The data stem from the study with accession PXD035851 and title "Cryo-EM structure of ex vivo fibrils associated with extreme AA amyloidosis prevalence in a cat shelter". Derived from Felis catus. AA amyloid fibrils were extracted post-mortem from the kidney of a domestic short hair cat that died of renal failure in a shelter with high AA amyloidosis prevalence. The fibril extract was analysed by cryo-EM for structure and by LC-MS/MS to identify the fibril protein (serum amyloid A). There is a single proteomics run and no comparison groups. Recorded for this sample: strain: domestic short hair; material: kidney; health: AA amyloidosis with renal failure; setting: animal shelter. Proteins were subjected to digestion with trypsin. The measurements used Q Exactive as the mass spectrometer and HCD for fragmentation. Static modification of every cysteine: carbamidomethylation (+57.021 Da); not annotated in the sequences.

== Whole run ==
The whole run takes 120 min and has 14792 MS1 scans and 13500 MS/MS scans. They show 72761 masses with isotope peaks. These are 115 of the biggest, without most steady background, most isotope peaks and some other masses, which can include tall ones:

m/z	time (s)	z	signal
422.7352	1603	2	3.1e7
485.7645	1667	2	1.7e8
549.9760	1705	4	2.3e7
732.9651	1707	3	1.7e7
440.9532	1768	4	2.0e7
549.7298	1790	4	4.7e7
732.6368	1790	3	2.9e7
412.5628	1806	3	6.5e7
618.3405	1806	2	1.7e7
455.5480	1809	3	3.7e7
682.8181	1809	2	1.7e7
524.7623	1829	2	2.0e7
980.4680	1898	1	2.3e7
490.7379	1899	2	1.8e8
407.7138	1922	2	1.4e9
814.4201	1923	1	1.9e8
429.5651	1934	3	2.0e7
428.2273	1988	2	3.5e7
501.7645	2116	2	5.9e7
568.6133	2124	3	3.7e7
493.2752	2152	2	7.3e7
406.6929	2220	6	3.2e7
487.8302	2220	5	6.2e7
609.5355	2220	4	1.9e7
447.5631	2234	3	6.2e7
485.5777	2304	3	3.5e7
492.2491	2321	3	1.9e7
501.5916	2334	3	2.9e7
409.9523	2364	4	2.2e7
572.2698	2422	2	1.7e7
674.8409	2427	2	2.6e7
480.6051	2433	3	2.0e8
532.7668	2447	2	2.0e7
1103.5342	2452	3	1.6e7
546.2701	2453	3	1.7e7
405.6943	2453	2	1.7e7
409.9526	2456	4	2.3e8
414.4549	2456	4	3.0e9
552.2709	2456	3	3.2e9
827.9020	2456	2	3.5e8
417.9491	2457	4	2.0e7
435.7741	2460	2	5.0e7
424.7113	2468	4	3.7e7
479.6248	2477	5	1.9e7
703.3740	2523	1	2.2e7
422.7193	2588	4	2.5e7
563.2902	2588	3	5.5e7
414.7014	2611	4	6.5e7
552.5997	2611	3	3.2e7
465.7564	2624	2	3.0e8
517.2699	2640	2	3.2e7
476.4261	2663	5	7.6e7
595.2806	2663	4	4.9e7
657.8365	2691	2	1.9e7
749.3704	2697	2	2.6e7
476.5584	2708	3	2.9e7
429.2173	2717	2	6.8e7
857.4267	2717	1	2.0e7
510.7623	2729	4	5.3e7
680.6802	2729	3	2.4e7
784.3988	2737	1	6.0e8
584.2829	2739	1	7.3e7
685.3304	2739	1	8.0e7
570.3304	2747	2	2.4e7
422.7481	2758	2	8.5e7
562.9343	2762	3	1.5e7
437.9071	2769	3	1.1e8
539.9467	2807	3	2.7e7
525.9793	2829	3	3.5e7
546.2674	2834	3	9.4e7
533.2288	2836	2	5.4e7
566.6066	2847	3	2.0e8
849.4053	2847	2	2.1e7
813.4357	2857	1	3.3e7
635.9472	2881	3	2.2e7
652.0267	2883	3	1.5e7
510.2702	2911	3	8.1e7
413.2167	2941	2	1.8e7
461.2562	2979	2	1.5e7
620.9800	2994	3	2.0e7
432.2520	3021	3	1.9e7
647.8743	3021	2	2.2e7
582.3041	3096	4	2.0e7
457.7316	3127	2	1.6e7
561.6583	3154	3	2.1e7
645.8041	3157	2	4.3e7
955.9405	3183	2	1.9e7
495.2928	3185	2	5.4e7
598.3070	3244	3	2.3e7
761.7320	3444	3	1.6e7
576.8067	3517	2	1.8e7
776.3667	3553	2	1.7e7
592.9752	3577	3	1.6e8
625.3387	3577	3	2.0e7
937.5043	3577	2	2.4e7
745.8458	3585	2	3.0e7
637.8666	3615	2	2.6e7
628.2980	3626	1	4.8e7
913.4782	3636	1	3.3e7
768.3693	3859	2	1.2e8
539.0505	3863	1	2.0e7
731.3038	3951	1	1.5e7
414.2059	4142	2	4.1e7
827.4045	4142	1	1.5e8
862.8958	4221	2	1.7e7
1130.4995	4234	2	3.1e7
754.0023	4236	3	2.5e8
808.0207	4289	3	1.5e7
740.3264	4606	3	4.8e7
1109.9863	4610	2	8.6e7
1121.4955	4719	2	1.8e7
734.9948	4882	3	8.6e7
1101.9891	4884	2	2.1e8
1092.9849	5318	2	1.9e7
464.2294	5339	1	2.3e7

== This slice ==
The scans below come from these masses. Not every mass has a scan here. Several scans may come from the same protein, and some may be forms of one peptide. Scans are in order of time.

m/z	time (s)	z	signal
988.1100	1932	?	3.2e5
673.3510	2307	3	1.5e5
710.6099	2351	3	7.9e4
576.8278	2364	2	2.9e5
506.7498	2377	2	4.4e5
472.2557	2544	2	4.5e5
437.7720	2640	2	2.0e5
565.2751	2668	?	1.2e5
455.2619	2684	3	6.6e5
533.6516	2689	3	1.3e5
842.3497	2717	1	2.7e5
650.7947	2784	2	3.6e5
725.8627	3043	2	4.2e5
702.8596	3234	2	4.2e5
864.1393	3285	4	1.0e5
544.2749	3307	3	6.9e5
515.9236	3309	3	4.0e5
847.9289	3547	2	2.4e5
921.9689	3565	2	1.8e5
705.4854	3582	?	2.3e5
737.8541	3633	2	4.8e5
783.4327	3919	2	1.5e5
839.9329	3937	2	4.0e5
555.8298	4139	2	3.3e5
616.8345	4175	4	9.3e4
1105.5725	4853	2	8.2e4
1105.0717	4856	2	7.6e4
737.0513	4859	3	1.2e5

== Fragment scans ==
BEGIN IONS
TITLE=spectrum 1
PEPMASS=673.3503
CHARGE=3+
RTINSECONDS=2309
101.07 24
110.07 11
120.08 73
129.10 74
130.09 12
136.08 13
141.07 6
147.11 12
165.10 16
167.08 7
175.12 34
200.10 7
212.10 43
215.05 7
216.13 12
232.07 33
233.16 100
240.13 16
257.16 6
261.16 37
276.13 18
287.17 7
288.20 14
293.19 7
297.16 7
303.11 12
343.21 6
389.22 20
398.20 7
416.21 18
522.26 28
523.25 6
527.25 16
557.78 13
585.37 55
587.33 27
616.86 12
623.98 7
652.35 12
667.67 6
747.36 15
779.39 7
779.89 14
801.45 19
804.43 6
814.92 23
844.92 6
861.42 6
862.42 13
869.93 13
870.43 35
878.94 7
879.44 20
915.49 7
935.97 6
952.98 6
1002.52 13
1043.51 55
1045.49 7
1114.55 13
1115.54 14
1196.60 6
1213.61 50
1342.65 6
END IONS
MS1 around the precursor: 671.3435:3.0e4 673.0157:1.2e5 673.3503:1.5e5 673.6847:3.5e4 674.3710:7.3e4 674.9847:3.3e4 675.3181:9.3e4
Peak labels:
101.07 Q immonium
120.08 F immonium
175.12 y1
200.10 internal QA
212.10 internal PN
216.13 internal SK
233.16 a2
261.16 b2
276.13 internal FQ
287.17 internal ASK
288.20 y2
293.19 y5^2
389.22 b3
416.21 internal ASKE
585.37 y5
779.39 y14^2
779.89 y14^2+i
801.45 y7
804.43 b7
814.92 y15^2
869.93 y16-H2O^2
870.43 y16-NH3^2
878.94 y16^2
879.44 y16^2+i
915.49 y8
1002.52 y9
1196.60 y11-NH3
1213.61 y11
1342.65 y12
Suggested sequence: IFQASKEPNSNESPTVIR selected as M+1, probability 99%
Protein: EGF-like domain-containing protein (LRP2, A0ABI8A380)

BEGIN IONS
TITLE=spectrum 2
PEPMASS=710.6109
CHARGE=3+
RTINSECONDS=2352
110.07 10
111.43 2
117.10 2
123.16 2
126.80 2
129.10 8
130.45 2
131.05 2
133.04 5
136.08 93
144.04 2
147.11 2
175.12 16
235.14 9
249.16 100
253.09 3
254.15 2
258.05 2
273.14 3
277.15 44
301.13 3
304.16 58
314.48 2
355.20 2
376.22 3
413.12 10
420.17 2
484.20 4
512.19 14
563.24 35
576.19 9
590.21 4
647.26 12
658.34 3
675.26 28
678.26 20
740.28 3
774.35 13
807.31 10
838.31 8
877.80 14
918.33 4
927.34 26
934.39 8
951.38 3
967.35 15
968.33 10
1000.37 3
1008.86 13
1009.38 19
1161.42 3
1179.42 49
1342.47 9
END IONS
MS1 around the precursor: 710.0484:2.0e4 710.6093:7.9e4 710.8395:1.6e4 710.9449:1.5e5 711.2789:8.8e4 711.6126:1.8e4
Peak labels:
110.07 H immonium
133.04 C(cam) immonium
136.08 Y immonium
175.12 y1
249.16 a2
253.09 internal DH
273.14 internal HY-CO
277.15 b2
301.13 internal HY
304.16 y2
376.22 b3
413.12 internal CDH
512.19 internal VCDH
563.24 y5
576.19 internal CDHY
590.21 y10^2
678.26 y6
740.28 y12^2
807.31 y7
877.80 y14^2
918.33 y15-H2O^2
927.34 y15^2
951.38 b7
967.35 y8
1000.37 y16-NH3^2
1008.86 y16^2
1161.42 y10-H2O
1179.42 y10
1342.47 y11
Suggested sequence: IYVCDHYPDCEDGSDER, probability 99%
Protein: EGF-like domain-containing protein (LRP2, A0ABI8A380)

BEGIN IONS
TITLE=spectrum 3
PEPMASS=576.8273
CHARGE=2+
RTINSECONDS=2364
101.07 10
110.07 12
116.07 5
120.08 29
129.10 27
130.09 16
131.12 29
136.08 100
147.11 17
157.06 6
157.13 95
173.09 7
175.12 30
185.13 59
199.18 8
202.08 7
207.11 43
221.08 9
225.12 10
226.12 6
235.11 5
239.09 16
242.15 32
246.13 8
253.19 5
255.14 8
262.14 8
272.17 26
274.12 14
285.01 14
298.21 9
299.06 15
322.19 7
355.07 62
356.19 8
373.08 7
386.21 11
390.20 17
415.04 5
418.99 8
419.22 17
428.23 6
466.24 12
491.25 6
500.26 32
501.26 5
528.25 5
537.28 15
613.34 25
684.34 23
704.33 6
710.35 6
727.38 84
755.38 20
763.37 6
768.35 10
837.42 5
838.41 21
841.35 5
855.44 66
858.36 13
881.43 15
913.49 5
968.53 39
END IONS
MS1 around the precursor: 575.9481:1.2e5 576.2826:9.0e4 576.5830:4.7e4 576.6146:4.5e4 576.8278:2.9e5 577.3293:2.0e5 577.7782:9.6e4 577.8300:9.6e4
Peak labels:
101.07 Q immonium
157.13 a2
175.12 y1
185.13 b2
242.15 internal IQ
255.14 y2-NH3
272.17 y2
298.21 b3
356.19 internal IQN
386.21 y3
428.23 y7^2
500.26 y4
613.34 y5
727.38 y6
838.41 y7-NH3
855.44 y7
968.53 y8
Suggested sequence: AIIQNLNNPR, probability 99%
Protein: EGF-like domain-containing protein (LRP2, A0ABI8A380)
Looks chimeric with: SNEQRQDIAFAYQR/3 at m/z 575.95, with b2 202.08, y3 466.24, y4 537.28, y5 684.34, y6 755.38

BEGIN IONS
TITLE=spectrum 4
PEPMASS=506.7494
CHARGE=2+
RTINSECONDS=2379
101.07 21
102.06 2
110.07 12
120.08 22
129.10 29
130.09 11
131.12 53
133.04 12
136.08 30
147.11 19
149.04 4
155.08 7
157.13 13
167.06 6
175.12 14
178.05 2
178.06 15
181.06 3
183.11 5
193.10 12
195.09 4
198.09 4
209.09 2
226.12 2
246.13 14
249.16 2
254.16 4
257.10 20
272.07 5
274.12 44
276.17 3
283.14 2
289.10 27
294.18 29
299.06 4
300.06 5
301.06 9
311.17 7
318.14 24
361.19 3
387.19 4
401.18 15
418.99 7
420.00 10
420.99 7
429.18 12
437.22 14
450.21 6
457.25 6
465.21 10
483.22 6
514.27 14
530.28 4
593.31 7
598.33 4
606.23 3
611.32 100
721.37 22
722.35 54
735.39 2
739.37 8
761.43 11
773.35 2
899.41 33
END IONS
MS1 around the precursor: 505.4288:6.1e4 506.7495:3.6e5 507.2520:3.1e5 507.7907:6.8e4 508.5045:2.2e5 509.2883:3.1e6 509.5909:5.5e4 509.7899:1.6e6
Peak labels:
101.07 Q immonium
120.08 F immonium
129.10 y1-H2O
130.09 y1-NH3
133.04 C(cam) immonium
136.08 Y immonium
147.11 y1
155.08 internal PG
226.12 internal QP
246.13 a2
274.12 b2
276.17 y2-H2O
289.10 internal CQ
294.18 y2
318.14 internal PGY
450.21 y7^2
457.25 y3
465.21 internal PGYF
514.27 y4
611.32 y5
722.35 y6-NH3
739.37 y6
899.41 y7
Suggested sequence: ICQPGYFK, probability 99%
Protein: EGF-like domain-containing protein (LRP2, A0ABI8A380)

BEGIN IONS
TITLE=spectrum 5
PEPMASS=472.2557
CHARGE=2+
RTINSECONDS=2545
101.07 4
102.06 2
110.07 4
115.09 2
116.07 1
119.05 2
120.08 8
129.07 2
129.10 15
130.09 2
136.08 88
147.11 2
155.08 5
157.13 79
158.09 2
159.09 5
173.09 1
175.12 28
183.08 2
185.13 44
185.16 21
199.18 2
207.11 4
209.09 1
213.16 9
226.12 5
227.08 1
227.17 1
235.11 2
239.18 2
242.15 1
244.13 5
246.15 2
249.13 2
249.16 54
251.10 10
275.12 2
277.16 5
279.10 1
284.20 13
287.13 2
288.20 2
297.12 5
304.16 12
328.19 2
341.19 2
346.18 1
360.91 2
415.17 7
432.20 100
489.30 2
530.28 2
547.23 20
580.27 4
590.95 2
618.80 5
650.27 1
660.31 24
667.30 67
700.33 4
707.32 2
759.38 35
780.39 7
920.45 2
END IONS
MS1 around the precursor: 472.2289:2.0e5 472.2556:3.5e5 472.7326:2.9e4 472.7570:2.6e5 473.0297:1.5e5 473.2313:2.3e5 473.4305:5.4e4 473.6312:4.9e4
Peak labels:
157.13 a2
158.09 y1-NH3
175.12 y1
185.13 b2
185.16 internal IV-CO
213.16 internal IV
284.20 b3
328.19 internal VLD
415.17 y3-NH3
432.20 y3
547.23 y4
660.31 y5
759.38 y6
Suggested sequence: AIVLDPCR, probability 99%
Protein: EGF-like domain-containing protein (LRP2, A0ABI8A380)

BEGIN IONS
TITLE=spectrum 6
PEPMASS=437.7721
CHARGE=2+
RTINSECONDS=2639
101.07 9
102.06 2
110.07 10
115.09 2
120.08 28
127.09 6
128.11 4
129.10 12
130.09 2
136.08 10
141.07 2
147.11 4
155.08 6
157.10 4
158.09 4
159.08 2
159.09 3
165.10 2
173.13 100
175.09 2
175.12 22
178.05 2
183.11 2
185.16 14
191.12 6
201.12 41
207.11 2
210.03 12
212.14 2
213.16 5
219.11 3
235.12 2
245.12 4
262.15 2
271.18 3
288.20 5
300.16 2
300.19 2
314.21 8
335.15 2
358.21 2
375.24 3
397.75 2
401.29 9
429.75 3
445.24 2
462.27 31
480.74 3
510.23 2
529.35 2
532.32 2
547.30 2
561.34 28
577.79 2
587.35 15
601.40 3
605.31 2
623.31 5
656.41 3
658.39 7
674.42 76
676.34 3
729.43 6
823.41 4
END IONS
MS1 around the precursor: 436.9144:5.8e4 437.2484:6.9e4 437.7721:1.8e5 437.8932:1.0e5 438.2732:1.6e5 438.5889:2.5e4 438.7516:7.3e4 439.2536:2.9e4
Peak labels:
158.09 y1-NH3
173.13 a2
175.12 y1
183.11 b2-H2O
185.16 internal VL-CO
201.12 b2
213.16 internal VL
245.12 y2-NH3
262.15 y2
300.19 internal LVS
314.21 b3
358.21 y3-NH3
375.24 y3
445.24 y4-NH3
462.27 y4
561.34 y5
656.41 y6-H2O
674.42 y6
Suggested sequence: TVLVSLSR, probability 99%
Protein: EGF-like domain-containing protein (LRP2, A0ABI8A380)

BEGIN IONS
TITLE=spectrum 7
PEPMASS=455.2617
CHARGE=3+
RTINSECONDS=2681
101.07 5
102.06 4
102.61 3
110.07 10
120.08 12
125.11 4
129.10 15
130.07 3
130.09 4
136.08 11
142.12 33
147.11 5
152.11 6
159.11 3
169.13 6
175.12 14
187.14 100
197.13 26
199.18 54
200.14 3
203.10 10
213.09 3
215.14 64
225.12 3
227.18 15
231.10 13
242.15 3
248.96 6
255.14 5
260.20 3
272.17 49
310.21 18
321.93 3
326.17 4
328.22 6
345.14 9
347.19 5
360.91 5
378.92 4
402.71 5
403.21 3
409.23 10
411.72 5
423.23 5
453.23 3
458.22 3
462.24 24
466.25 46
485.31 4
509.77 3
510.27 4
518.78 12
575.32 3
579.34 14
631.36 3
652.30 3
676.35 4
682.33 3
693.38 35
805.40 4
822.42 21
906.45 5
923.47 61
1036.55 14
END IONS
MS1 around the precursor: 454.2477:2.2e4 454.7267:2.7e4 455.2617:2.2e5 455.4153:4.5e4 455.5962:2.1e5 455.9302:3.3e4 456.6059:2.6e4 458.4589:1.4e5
Peak labels:
102.06 E immonium
110.07 H immonium
175.12 y1
187.14 a2
197.13 b2-H2O
199.18 internal LI-CO
203.10 internal TE-CO
213.09 internal TE-H2O
215.14 b2
227.18 internal LI
231.10 internal TE
255.14 y2-NH3
272.17 y2
310.21 b3-H2O
328.22 b3
345.14 internal TEN
347.19 y6^2
402.71 y7-H2O^2
403.21 y7-NH3^2
409.23 y3
411.72 y7^2
453.23 y8-H2O^2
458.22 internal ITEN
462.24 y8^2
466.25 y4
509.77 y9-H2O^2
510.27 y9-NH3^2
518.78 y9^2
575.32 y10^2
579.34 y5
676.35 y6-NH3
693.38 y6
805.40 y7-NH3
822.42 y7
906.45 y8-NH3
923.47 y8
1036.55 y9
Suggested sequence: ITLITENLGHPR, probability 99%
Protein: EGF-like domain-containing protein (LRP2, A0ABI8A380)

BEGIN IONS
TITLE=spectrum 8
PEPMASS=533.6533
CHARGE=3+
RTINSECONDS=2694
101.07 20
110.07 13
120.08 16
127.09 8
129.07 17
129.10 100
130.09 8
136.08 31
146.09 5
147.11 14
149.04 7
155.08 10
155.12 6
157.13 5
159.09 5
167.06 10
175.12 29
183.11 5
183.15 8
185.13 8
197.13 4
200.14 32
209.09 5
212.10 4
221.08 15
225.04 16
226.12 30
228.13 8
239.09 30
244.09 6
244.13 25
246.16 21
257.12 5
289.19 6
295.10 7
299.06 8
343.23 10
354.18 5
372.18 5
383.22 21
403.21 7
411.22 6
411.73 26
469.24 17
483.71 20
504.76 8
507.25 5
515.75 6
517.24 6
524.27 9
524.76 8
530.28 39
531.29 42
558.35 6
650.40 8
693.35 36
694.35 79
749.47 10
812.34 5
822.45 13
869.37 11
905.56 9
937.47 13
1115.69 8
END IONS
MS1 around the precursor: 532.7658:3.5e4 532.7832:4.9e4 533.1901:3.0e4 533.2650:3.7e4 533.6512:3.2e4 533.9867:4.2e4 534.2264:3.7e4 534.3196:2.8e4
Peak labels:
101.07 Q immonium
110.07 H immonium
129.10 y1-H2O
130.09 y1-NH3
147.11 y1
200.14 a2
228.13 b2
343.23 y3
558.35 y11^2
650.40 y6
749.47 y7
905.56 y9
1115.69 y11
Suggested sequence: NIQQPLGVVAVHPVK, probability 90%
Protein: EGF-like domain-containing protein (LRP2, A0ABI8A380)
Looks chimeric with: GADKYFHAR/2 at m/z 532.77, with b2 129.07, y1 175.12, b3 244.09, y2 246.16, b4 372.18, y3 383.22, y4 530.28, y5 693.35

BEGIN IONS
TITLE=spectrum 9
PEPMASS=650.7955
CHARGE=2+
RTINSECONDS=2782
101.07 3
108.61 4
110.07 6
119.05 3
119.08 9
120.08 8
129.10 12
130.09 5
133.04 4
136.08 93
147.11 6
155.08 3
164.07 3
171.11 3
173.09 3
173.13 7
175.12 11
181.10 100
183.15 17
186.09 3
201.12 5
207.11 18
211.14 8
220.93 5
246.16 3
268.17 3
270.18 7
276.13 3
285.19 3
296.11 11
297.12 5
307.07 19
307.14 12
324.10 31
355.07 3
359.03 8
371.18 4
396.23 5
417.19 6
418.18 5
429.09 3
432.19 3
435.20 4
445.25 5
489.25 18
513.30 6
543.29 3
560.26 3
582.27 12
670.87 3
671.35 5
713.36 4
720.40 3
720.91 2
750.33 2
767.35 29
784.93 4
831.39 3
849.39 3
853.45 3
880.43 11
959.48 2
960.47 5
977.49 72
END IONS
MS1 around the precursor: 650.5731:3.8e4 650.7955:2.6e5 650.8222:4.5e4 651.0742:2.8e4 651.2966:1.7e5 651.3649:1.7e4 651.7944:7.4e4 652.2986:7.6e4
Peak labels:
101.07 Q immonium
120.08 F immonium
129.10 y1-H2O
130.09 y1-NH3
133.04 C(cam) immonium
136.08 Y immonium
147.11 y1
171.11 internal LG
183.15 internal PL-CO
186.09 internal GQ
211.14 internal PL
268.17 internal PLG
276.13 internal QF
296.11 a2
307.14 y2
324.10 b2
371.18 internal CPL
396.23 internal PLGQ
417.19 y3-H2O
418.18 y3-NH3
435.20 y3
489.25 y8^2
543.29 internal PLGQF
582.27 y4
671.35 internal PLGQFQ
750.33 y6-NH3
767.35 y6
880.43 y7
960.47 y8-NH3
977.49 y8
Suggested sequence: YCPLGQFQCK, probability 99%
Protein: EGF-like domain-containing protein (LRP2, A0ABI8A380)

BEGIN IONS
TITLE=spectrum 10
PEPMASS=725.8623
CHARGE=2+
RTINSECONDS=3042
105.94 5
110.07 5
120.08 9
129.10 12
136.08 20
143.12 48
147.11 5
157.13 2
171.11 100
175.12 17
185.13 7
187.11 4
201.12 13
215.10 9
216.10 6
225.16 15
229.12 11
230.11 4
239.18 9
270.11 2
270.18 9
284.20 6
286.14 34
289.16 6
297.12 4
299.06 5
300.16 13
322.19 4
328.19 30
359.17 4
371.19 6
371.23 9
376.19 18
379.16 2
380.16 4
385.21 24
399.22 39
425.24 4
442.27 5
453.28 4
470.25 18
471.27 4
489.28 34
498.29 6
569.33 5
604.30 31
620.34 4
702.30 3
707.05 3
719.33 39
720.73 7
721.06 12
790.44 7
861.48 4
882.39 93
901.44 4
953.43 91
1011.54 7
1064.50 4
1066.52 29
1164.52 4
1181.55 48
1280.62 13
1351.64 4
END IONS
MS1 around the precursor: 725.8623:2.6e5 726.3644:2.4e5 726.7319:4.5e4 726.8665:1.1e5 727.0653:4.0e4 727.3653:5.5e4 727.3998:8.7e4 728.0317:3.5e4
Peak labels:
136.08 Y immonium
143.12 a2
157.13 internal LA-CO
171.11 b2
175.12 y1
185.13 internal LA
187.11 internal VD-CO
201.12 internal IS
215.10 internal VD
229.12 internal DL
270.18 b3
286.14 internal AVD
289.16 y2
300.16 internal DLA
328.19 internal VDL
359.17 y3-NH3
376.19 y3
385.21 b4
399.22 internal AVDL
471.27 y4-H2O
489.28 y4
498.29 b5
569.33 b6
604.30 y5
702.30 y6-NH3
719.33 y6
882.39 y7
953.43 y8
1066.52 y9
1164.52 y10-NH3
1181.55 y10
1280.62 y11
1351.64 y12
Suggested sequence: VAVDLAYDDISNR, probability 99%
Protein: EGF-like domain-containing protein (LRP2, A0ABI8A380)

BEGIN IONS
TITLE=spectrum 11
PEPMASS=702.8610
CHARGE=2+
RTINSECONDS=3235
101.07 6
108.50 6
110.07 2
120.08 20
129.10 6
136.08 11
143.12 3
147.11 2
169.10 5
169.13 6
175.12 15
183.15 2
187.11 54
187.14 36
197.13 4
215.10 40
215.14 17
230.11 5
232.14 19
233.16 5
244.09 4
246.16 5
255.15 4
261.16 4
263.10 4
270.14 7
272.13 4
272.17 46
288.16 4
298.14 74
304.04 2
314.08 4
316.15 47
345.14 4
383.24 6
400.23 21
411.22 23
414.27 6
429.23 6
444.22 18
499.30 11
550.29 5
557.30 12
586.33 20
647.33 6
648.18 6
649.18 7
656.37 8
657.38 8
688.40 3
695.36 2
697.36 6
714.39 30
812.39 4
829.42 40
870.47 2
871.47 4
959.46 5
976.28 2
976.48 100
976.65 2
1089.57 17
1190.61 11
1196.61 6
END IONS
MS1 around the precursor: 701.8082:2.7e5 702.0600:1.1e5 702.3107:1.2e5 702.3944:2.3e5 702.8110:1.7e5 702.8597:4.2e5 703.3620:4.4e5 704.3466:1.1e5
Peak labels:
101.07 Q immonium
120.08 F immonium
175.12 y1
187.11 a2
187.14 internal TI-CO
197.13 internal TI-H2O
215.10 b2
215.14 internal TI
233.16 internal IF-CO
244.09 internal DQ
255.15 y2-NH3
261.16 internal IF
263.10 internal FD
272.17 y2
288.16 a3
298.14 b3-H2O
316.15 b3
400.23 y3
411.22 b4-H2O
429.23 b4
499.30 y4
586.33 y5
697.36 y6-NH3
714.39 y6
812.39 y7-NH3
829.42 y7
959.46 y8-NH3
976.48 y8
1089.57 y9
1190.61 y10
Suggested sequence: DVTIFDQSVQPR, probability 99%
Protein: EGF-like domain-containing protein (LRP2, A0ABI8A380)

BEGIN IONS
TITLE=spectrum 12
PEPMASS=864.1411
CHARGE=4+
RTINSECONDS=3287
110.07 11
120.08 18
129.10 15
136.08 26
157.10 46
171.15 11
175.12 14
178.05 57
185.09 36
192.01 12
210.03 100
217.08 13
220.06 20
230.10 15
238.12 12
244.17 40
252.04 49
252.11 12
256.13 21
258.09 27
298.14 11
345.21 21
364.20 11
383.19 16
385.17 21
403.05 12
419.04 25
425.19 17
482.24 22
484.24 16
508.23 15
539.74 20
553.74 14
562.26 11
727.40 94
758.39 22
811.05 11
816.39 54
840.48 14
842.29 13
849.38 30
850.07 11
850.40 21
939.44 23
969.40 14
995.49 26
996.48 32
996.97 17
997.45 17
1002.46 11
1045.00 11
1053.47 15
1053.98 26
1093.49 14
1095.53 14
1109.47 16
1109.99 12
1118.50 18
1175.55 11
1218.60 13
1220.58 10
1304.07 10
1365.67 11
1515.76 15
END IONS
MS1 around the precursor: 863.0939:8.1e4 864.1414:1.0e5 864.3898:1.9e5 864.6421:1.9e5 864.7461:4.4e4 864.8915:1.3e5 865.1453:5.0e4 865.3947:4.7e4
Peak labels:
110.07 H immonium
120.08 F immonium
129.10 y1-H2O
157.10 a2
185.09 b2
238.12 b3-H2O
244.17 y2
256.13 b3
298.14 internal PAE
345.21 y3
364.20 y7^2
383.19 internal PGLD
385.17 b4
425.19 b8^2
484.24 b5
553.74 b10^2
727.40 y7
840.48 y8
849.38 b8
939.44 y17^2
1053.47 y19^2
1053.98 y19^2+i
1109.47 b20-H2O^2
1218.60 y11
1365.67 y12
Suggested sequence: SPAEVNHNPCLENNGGCTHFCFALPGLDTPK, probability 90%
Protein: EGF-like domain-containing protein (LRP2, A0ABI8A380)

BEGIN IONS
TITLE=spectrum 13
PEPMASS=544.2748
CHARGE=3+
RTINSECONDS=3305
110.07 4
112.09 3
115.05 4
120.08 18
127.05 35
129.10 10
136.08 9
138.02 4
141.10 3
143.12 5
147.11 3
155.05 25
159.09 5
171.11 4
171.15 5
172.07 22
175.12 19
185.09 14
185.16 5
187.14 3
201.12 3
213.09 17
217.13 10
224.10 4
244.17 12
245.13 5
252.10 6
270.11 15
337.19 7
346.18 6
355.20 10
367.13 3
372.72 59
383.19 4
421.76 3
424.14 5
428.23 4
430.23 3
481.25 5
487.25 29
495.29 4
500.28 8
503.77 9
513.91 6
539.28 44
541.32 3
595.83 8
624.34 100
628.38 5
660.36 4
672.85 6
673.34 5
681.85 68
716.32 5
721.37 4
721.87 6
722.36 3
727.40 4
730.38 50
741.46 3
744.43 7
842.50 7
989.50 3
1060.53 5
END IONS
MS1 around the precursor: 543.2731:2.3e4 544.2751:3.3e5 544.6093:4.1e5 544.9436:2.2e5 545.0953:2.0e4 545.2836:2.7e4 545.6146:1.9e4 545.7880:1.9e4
Peak labels:
112.09 R-NH3 immonium
120.08 F immonium
143.12 internal GI-CO
155.05 b2-NH3
159.09 W immonium
171.11 internal GI
172.07 b2
175.12 y1
185.09 internal PD-CO
213.09 internal PD
252.10 b3-NH3
270.11 internal PDG
367.13 b4-NH3
372.72 y5^2
383.19 internal PDGI
424.14 b5-NH3
428.23 y3-NH3
430.23 y6^2
487.25 y12^3
503.77 y7^2
539.28 y8^2
541.32 y4-NH3
595.83 y9^2
624.34 y10^2
672.85 y11-H2O^2
673.34 y11-NH3^2
681.85 y11^2
721.37 y12-H2O^2
721.87 y12-H2O^2+i
727.40 y5-NH3
730.38 y12^2
744.43 y5
989.50 y7-NH3
1060.53 y8-NH3
Suggested sequence: GNPDGIAFDWINRR, probability 99%
Protein: EGF-like domain-containing protein (LRP2, A0ABI8A380)

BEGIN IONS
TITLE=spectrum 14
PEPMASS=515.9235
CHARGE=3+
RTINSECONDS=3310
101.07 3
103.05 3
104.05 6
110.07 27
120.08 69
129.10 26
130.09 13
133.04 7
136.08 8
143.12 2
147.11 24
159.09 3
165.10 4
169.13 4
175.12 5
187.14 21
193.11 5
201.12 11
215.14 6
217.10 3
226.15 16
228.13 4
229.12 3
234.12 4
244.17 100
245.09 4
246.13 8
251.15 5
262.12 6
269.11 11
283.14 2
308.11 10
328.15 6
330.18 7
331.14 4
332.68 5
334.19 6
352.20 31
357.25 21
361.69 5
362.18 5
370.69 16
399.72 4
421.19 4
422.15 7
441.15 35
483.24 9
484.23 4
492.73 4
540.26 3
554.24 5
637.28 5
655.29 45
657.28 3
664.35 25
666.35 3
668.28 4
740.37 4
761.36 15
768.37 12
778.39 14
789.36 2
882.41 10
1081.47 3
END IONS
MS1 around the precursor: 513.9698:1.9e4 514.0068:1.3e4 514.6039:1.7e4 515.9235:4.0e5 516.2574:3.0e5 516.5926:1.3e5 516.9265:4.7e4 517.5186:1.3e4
Peak labels:
104.05 M immonium
110.07 H immonium
120.08 F immonium
129.10 y1-H2O
130.09 y1-NH3
133.04 C(cam) immonium
147.11 y1
187.14 a2
201.12 internal DL-CO
215.14 b2
226.15 y2-H2O
228.13 internal LN
229.12 internal DL
234.12 internal NF-CO
244.17 y2
251.15 internal IH
262.12 internal NF
269.11 internal HM
308.11 internal FC
328.15 b6^2
332.68 y5^2
334.19 b3-H2O
352.20 b3
357.25 y3
421.19 internal FCL
422.15 internal NFC
441.15 internal HMGD
483.24 b4
540.26 b5
637.28 b6-H2O
655.29 b6
664.35 y5
740.37 a7
761.36 y6-NH3
768.37 b7
778.39 y6
882.41 b8
Suggested sequence: TIHMGDLNFCLPK, probability 99%
Protein: EGF-like domain-containing protein (LRP2, A0ABI8A380)

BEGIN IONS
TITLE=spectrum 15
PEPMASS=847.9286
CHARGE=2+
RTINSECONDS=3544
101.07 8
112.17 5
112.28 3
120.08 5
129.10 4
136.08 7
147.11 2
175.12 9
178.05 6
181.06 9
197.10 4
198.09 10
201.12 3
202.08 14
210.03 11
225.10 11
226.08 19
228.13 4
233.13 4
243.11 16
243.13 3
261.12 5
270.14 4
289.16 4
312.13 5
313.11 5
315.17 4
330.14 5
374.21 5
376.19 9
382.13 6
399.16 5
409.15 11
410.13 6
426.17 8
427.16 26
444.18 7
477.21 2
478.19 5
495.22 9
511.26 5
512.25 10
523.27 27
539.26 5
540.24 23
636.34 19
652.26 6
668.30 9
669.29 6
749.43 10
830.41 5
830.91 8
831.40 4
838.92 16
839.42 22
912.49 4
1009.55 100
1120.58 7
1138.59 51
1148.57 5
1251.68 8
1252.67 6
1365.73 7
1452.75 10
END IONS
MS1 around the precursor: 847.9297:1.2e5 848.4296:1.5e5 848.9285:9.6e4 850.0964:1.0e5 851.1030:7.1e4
Peak labels:
101.07 a1
120.08 F immonium
136.08 Y immonium
175.12 y1
202.08 internal NS
225.10 b2-H2O
226.08 b2-NH3
228.13 internal NI
233.13 internal PY-CO
243.11 b2
243.13 internal IE
261.12 internal PY
289.16 y2
312.13 b3-H2O
313.11 b3-NH3
315.17 internal SNI
330.14 b3
374.21 internal PYL
376.19 y3
426.17 b4-H2O
427.16 b4-NH3
444.18 b4
523.27 y4
539.26 b5-H2O
540.24 b5-NH3
636.34 y5
668.30 b6-H2O
669.29 b6-NH3
749.43 y6
838.92 precursor-H2O^2
839.42 precursor-NH3^2
912.49 y7
1009.55 y8
1120.58 y9-H2O
1138.59 y9
1251.68 y10
1365.73 y11
1452.75 y12
Suggested sequence: QNSNIEPYLIFSNR, probability 99%
Protein: EGF-like domain-containing protein (LRP2, A0ABI8A380)

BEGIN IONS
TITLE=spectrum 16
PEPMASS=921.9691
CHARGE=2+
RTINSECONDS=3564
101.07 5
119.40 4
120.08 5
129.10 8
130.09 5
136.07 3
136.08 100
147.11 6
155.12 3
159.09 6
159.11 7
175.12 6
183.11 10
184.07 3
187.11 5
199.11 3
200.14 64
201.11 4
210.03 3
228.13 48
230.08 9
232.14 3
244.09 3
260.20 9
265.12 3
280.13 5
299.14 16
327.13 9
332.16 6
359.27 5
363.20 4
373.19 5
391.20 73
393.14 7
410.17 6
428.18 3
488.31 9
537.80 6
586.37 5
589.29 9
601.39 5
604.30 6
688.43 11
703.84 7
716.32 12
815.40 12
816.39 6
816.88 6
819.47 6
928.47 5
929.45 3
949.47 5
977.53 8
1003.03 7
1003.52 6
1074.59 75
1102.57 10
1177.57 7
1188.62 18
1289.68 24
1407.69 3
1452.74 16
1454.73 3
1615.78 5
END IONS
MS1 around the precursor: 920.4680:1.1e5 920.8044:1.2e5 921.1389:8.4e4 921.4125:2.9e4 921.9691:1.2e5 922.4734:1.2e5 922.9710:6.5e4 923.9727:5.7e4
Peak labels:
129.10 y1-H2O
130.09 y1-NH3
136.08 Y immonium
147.11 y1
200.14 a2
228.13 b2
260.20 y2
265.12 internal YT
299.14 internal YY-CO
327.13 internal YY
359.27 y3
363.20 a3
373.19 b3-H2O
391.20 b3
410.17 internal YYT-H2O
428.18 internal YYT
488.31 y4
537.80 y10^2
601.39 y5
688.43 y6
819.47 y7
977.53 y9
1074.59 y10
1188.62 y11
1289.68 y12
1452.74 y13
Suggested sequence: NLYYTNPGTMSIEVLK, probability 99%
Protein: EGF-like domain-containing protein (LRP2, A0ABI8A380)

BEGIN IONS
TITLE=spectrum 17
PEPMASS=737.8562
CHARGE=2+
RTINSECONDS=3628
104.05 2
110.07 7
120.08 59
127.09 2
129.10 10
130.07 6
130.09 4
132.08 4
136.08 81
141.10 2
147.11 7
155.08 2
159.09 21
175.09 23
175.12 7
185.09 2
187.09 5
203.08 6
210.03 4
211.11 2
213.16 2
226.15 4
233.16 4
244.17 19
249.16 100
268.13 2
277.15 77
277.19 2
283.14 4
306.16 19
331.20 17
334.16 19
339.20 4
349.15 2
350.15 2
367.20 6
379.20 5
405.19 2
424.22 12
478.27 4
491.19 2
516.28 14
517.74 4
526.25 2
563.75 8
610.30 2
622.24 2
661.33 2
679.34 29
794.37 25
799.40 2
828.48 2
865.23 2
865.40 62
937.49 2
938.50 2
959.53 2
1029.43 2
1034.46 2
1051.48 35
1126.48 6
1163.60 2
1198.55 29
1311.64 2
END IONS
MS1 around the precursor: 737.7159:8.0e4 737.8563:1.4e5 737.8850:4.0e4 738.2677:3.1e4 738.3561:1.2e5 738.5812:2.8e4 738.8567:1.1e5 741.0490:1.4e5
Peak labels:
120.08 F immonium
129.10 y1-H2O
130.09 y1-NH3
136.08 Y immonium
147.11 y1
159.09 W immonium
185.09 internal SP
226.15 y2-H2O
244.17 y2
249.16 a2
277.15 b2
306.16 internal FW-CO
331.20 y3
334.16 internal FW
349.15 internal YGQ
405.19 internal FWA
424.22 b3
516.28 y5
517.74 y9-NH3^2
526.25 y9^2
610.30 b4
661.33 y6-H2O
679.34 y6
794.37 y7
865.40 y8
1034.46 y9-NH3
1051.48 y9
1198.55 y10
1311.64 y11
Suggested sequence: YLFWADYGQSPK, probability 99%
Protein: EGF-like domain-containing protein (LRP2, A0ABI8A380)

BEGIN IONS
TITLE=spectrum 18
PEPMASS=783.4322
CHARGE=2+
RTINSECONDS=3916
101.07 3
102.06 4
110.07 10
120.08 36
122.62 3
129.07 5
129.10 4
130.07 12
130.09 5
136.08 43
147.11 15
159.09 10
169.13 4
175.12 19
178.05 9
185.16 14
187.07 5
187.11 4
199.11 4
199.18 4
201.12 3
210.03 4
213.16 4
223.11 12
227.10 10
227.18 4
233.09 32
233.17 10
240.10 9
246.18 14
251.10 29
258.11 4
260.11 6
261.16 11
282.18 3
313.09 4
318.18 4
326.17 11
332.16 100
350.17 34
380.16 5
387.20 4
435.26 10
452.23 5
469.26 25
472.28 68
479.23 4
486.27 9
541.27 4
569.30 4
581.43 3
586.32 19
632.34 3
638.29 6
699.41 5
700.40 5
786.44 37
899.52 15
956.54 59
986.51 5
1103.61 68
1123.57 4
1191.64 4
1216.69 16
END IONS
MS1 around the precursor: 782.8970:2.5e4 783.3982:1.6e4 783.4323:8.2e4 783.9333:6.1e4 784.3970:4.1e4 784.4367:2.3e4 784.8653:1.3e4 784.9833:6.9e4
Peak labels:
102.06 E immonium
120.08 F immonium
129.10 y1-H2O
130.09 y1-NH3
136.08 Y immonium
147.11 y1
185.16 internal VI-CO
187.11 internal SV
199.11 internal PE-CO
201.12 internal IS
213.16 internal VI
223.11 a2
227.10 internal PE
233.09 b2-H2O
233.17 internal IF-CO
246.18 y2
251.10 b2
261.16 internal IF
318.18 internal IFG
326.17 internal PEV
332.16 b3-H2O
350.17 b3
472.28 y4
569.30 y5-NH3
586.32 y5
699.41 y6
786.44 y7
899.52 y8
956.54 y9
1103.61 y10
1191.64 b11
1216.69 y11
Suggested sequence: YSVIFGISLNPEVK, probability 99%
Protein: EGF-like domain-containing protein (LRP2, A0ABI8A380)

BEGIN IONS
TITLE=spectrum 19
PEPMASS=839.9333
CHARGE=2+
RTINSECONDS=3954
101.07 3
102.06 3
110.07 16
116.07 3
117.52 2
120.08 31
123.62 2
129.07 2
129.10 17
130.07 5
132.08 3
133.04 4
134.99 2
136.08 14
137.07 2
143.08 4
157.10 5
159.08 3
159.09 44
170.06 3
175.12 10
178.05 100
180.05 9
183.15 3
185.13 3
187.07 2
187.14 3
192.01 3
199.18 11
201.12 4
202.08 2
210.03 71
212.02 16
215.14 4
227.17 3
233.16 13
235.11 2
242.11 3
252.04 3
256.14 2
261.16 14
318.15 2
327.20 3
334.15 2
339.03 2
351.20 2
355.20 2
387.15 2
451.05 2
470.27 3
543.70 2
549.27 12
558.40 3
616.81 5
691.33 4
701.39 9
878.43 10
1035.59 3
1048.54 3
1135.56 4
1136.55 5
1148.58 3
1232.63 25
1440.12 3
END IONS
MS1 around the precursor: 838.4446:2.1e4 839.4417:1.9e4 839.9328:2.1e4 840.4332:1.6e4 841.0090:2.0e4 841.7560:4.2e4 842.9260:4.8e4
Peak labels:
120.08 F immonium
136.08 Y immonium
159.09 W immonium
175.12 y1
233.16 a2
242.11 internal PSG
261.16 b2
355.20 internal PSGI
549.27 y4
616.81 y11^2
878.43 y7
1048.54 y9
1135.56 y10
1232.63 y11
Suggested sequence: IFWPSGITIDYPNR, probability 99%
Protein: EGF-like domain-containing protein (LRP2, A0ABI8A380)

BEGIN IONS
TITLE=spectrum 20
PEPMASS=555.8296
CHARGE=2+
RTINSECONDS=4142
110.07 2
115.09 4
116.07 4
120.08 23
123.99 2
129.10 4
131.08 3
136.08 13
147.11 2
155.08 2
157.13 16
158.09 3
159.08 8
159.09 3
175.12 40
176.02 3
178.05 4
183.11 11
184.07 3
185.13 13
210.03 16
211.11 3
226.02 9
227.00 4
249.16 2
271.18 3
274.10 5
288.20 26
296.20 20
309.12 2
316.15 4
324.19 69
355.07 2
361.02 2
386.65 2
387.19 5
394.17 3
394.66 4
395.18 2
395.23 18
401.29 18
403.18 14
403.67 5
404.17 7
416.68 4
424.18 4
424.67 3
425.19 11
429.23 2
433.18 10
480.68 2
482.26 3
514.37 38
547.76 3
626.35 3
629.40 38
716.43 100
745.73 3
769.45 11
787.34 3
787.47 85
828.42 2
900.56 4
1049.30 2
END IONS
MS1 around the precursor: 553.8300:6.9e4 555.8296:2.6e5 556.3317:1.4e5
Peak labels:
131.08 internal AS-CO
157.13 internal IA-CO
158.09 y1-NH3
159.08 internal AS
175.12 y1
183.11 a2
185.13 internal IA
211.11 b2
271.18 y2-NH3
274.10 internal ASD
288.20 y2
296.20 a3
316.15 internal SDL
324.19 b3
387.19 internal IASD
395.23 b4
401.29 y3
482.26 b5
514.37 y4
629.40 y5
716.43 y6
769.45 y7-H2O
787.47 y7
900.56 y8
Suggested sequence: [Gln->pyro-Glu]-QVIASDLILR, probability 99%
Protein: EGF-like domain-containing protein (LRP2, A0ABI8A380)

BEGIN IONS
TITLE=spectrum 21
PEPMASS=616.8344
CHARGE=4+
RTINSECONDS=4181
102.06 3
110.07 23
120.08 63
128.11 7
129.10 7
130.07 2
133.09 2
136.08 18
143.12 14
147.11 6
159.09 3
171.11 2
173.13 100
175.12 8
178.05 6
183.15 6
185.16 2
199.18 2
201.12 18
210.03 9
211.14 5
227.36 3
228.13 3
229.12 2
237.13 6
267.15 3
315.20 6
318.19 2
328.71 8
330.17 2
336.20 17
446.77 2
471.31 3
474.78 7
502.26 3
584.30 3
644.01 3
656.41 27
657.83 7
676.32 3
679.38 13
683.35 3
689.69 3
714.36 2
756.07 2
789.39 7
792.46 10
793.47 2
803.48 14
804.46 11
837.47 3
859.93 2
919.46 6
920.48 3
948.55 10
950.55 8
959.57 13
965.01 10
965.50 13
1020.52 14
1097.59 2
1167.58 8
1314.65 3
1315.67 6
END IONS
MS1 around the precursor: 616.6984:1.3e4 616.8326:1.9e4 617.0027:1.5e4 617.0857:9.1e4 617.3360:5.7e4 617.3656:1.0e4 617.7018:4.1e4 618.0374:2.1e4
Peak labels:
110.07 H immonium
120.08 F immonium
129.10 y1-H2O
136.08 Y immonium
147.11 y1
159.09 W immonium
173.13 a2
183.15 internal PI-CO
201.12 b2
211.14 internal PI
237.13 internal VH
315.20 y3
336.20 internal VVH
471.31 y4
502.26 y8-NH3^2
584.30 y9^2
657.83 y10^2
804.46 y6
859.93 y14^2
919.46 y7
965.01 y16^2
965.50 y16^2+i
1020.52 y8
1167.58 y9
1314.65 y10
Suggested sequence: SIVVHPIAGYIFFTDWFRPAK, probability 99%
Protein: EGF-like domain-containing protein (LRP2, A0ABI8A380)

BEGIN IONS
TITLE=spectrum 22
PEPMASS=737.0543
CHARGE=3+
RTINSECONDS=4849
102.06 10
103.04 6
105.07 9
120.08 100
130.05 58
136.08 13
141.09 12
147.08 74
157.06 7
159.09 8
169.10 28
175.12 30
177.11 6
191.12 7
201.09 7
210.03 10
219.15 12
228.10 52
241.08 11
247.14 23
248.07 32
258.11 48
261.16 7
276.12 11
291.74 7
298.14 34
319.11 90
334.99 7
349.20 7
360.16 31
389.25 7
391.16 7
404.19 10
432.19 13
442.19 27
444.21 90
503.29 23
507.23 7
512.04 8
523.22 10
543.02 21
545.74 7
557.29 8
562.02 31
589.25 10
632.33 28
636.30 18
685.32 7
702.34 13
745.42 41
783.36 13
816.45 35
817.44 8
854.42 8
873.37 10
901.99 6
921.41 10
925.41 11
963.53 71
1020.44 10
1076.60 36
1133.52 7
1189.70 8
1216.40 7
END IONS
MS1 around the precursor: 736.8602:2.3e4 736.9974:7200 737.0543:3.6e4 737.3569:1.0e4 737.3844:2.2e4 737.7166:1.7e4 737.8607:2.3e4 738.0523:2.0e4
Peak labels:
102.06 E immonium
120.08 F immonium
175.12 y1
248.07 b2
319.11 b3
389.25 y3
391.16 internal ENF
404.19 a4
432.19 b4
442.19 internal PTEN
503.29 y4
632.33 y5
745.42 y6
816.45 y7
873.37 b8
963.53 y8
1020.44 b9
1076.60 y9
1133.52 b10
1189.70 y10
Suggested sequence: SCAIPTENFLIFALENTLR, probability 90%
Protein: EGF-like domain-containing protein (LRP2, A0ABI8A380)

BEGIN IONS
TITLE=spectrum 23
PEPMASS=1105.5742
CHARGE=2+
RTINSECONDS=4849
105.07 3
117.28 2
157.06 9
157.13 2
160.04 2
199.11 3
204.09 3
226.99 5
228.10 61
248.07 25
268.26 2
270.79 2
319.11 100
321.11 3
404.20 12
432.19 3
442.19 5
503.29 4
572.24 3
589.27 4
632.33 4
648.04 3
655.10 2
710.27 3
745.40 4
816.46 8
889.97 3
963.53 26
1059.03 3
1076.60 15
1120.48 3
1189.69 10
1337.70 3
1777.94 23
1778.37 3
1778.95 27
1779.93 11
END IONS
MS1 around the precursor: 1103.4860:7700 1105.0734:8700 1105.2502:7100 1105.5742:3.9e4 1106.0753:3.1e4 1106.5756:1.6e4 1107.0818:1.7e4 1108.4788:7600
Peak labels:
199.11 internal PT
248.07 b2
319.11 b3
404.20 a4
432.19 b4
442.19 internal PTEN
503.29 y4
632.33 y5
816.46 y7
963.53 y8
1076.60 y9
1189.69 y10
1777.94 y15
1778.95 y15+i
Suggested sequence: SCAIPTENFLIFALENTLR selected as M+1, probability 98%
Protein: EGF-like domain-containing protein (LRP2, A0ABI8A380)

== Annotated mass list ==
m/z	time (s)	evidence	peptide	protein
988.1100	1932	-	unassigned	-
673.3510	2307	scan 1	IFQASKEPNSNESPTVIR selected as M+1	LRP2
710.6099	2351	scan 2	IYVCDHYPDCEDGSDER	LRP2
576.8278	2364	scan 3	AIIQNLNNPR	LRP2
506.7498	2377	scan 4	ICQPGYFK	LRP2
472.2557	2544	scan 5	AIVLDPCR	LRP2
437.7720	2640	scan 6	TVLVSLSR	LRP2
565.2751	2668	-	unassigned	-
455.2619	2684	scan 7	ITLITENLGHPR	LRP2
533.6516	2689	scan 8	NIQQPLGVVAVHPVK	LRP2
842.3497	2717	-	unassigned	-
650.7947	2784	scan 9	YCPLGQFQCK	LRP2
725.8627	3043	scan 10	VAVDLAYDDISNR	LRP2
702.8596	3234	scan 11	DVTIFDQSVQPR	LRP2
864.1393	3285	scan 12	SPAEVNHNPCLENNGGCTHFCFALPGLDTPK	LRP2
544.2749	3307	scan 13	GNPDGIAFDWINRR	LRP2
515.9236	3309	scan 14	TIHMGDLNFCLPK	LRP2
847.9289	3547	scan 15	QNSNIEPYLIFSNR	LRP2
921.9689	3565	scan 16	NLYYTNPGTMSIEVLK	LRP2
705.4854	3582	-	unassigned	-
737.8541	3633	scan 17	YLFWADYGQSPK	LRP2
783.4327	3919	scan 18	YSVIFGISLNPEVK	LRP2
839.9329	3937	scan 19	IFWPSGITIDYPNR	LRP2
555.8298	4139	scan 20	[Gln->pyro-Glu]-QVIASDLILR	LRP2
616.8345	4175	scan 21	SIVVHPIAGYIFFTDWFRPAK	LRP2
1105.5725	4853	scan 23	SCAIPTENFLIFALENTLR selected as M+1	LRP2
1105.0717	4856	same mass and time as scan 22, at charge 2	SCAIPTENFLIFALENTLR	LRP2
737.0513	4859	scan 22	SCAIPTENFLIFALENTLR	LRP2

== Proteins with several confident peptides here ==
- Scans 1, 2, 3, 4, 5, 6, 7, 8, 9, 10, 11, 12, 13, 14, 15, 16, 17, 18, 19, 20, 21, 22 and 23: 22 peptides of EGF-like domain-containing protein (LRP2, A0ABI8A380). These scans cover residues 199-215, 500-511, 818-848, 1600-1613, 1637-1646, 1685-1699, 1756-1769, 1815-1822, 1837-1852, 2204-2215, 2301-2318, 2326-2368, 2382-2400, 2421-2433, 2467-2480, 2512-2519, 3193-3206, 3499-3511, 3552-3561 and 3634-3641 of its 4651 residues.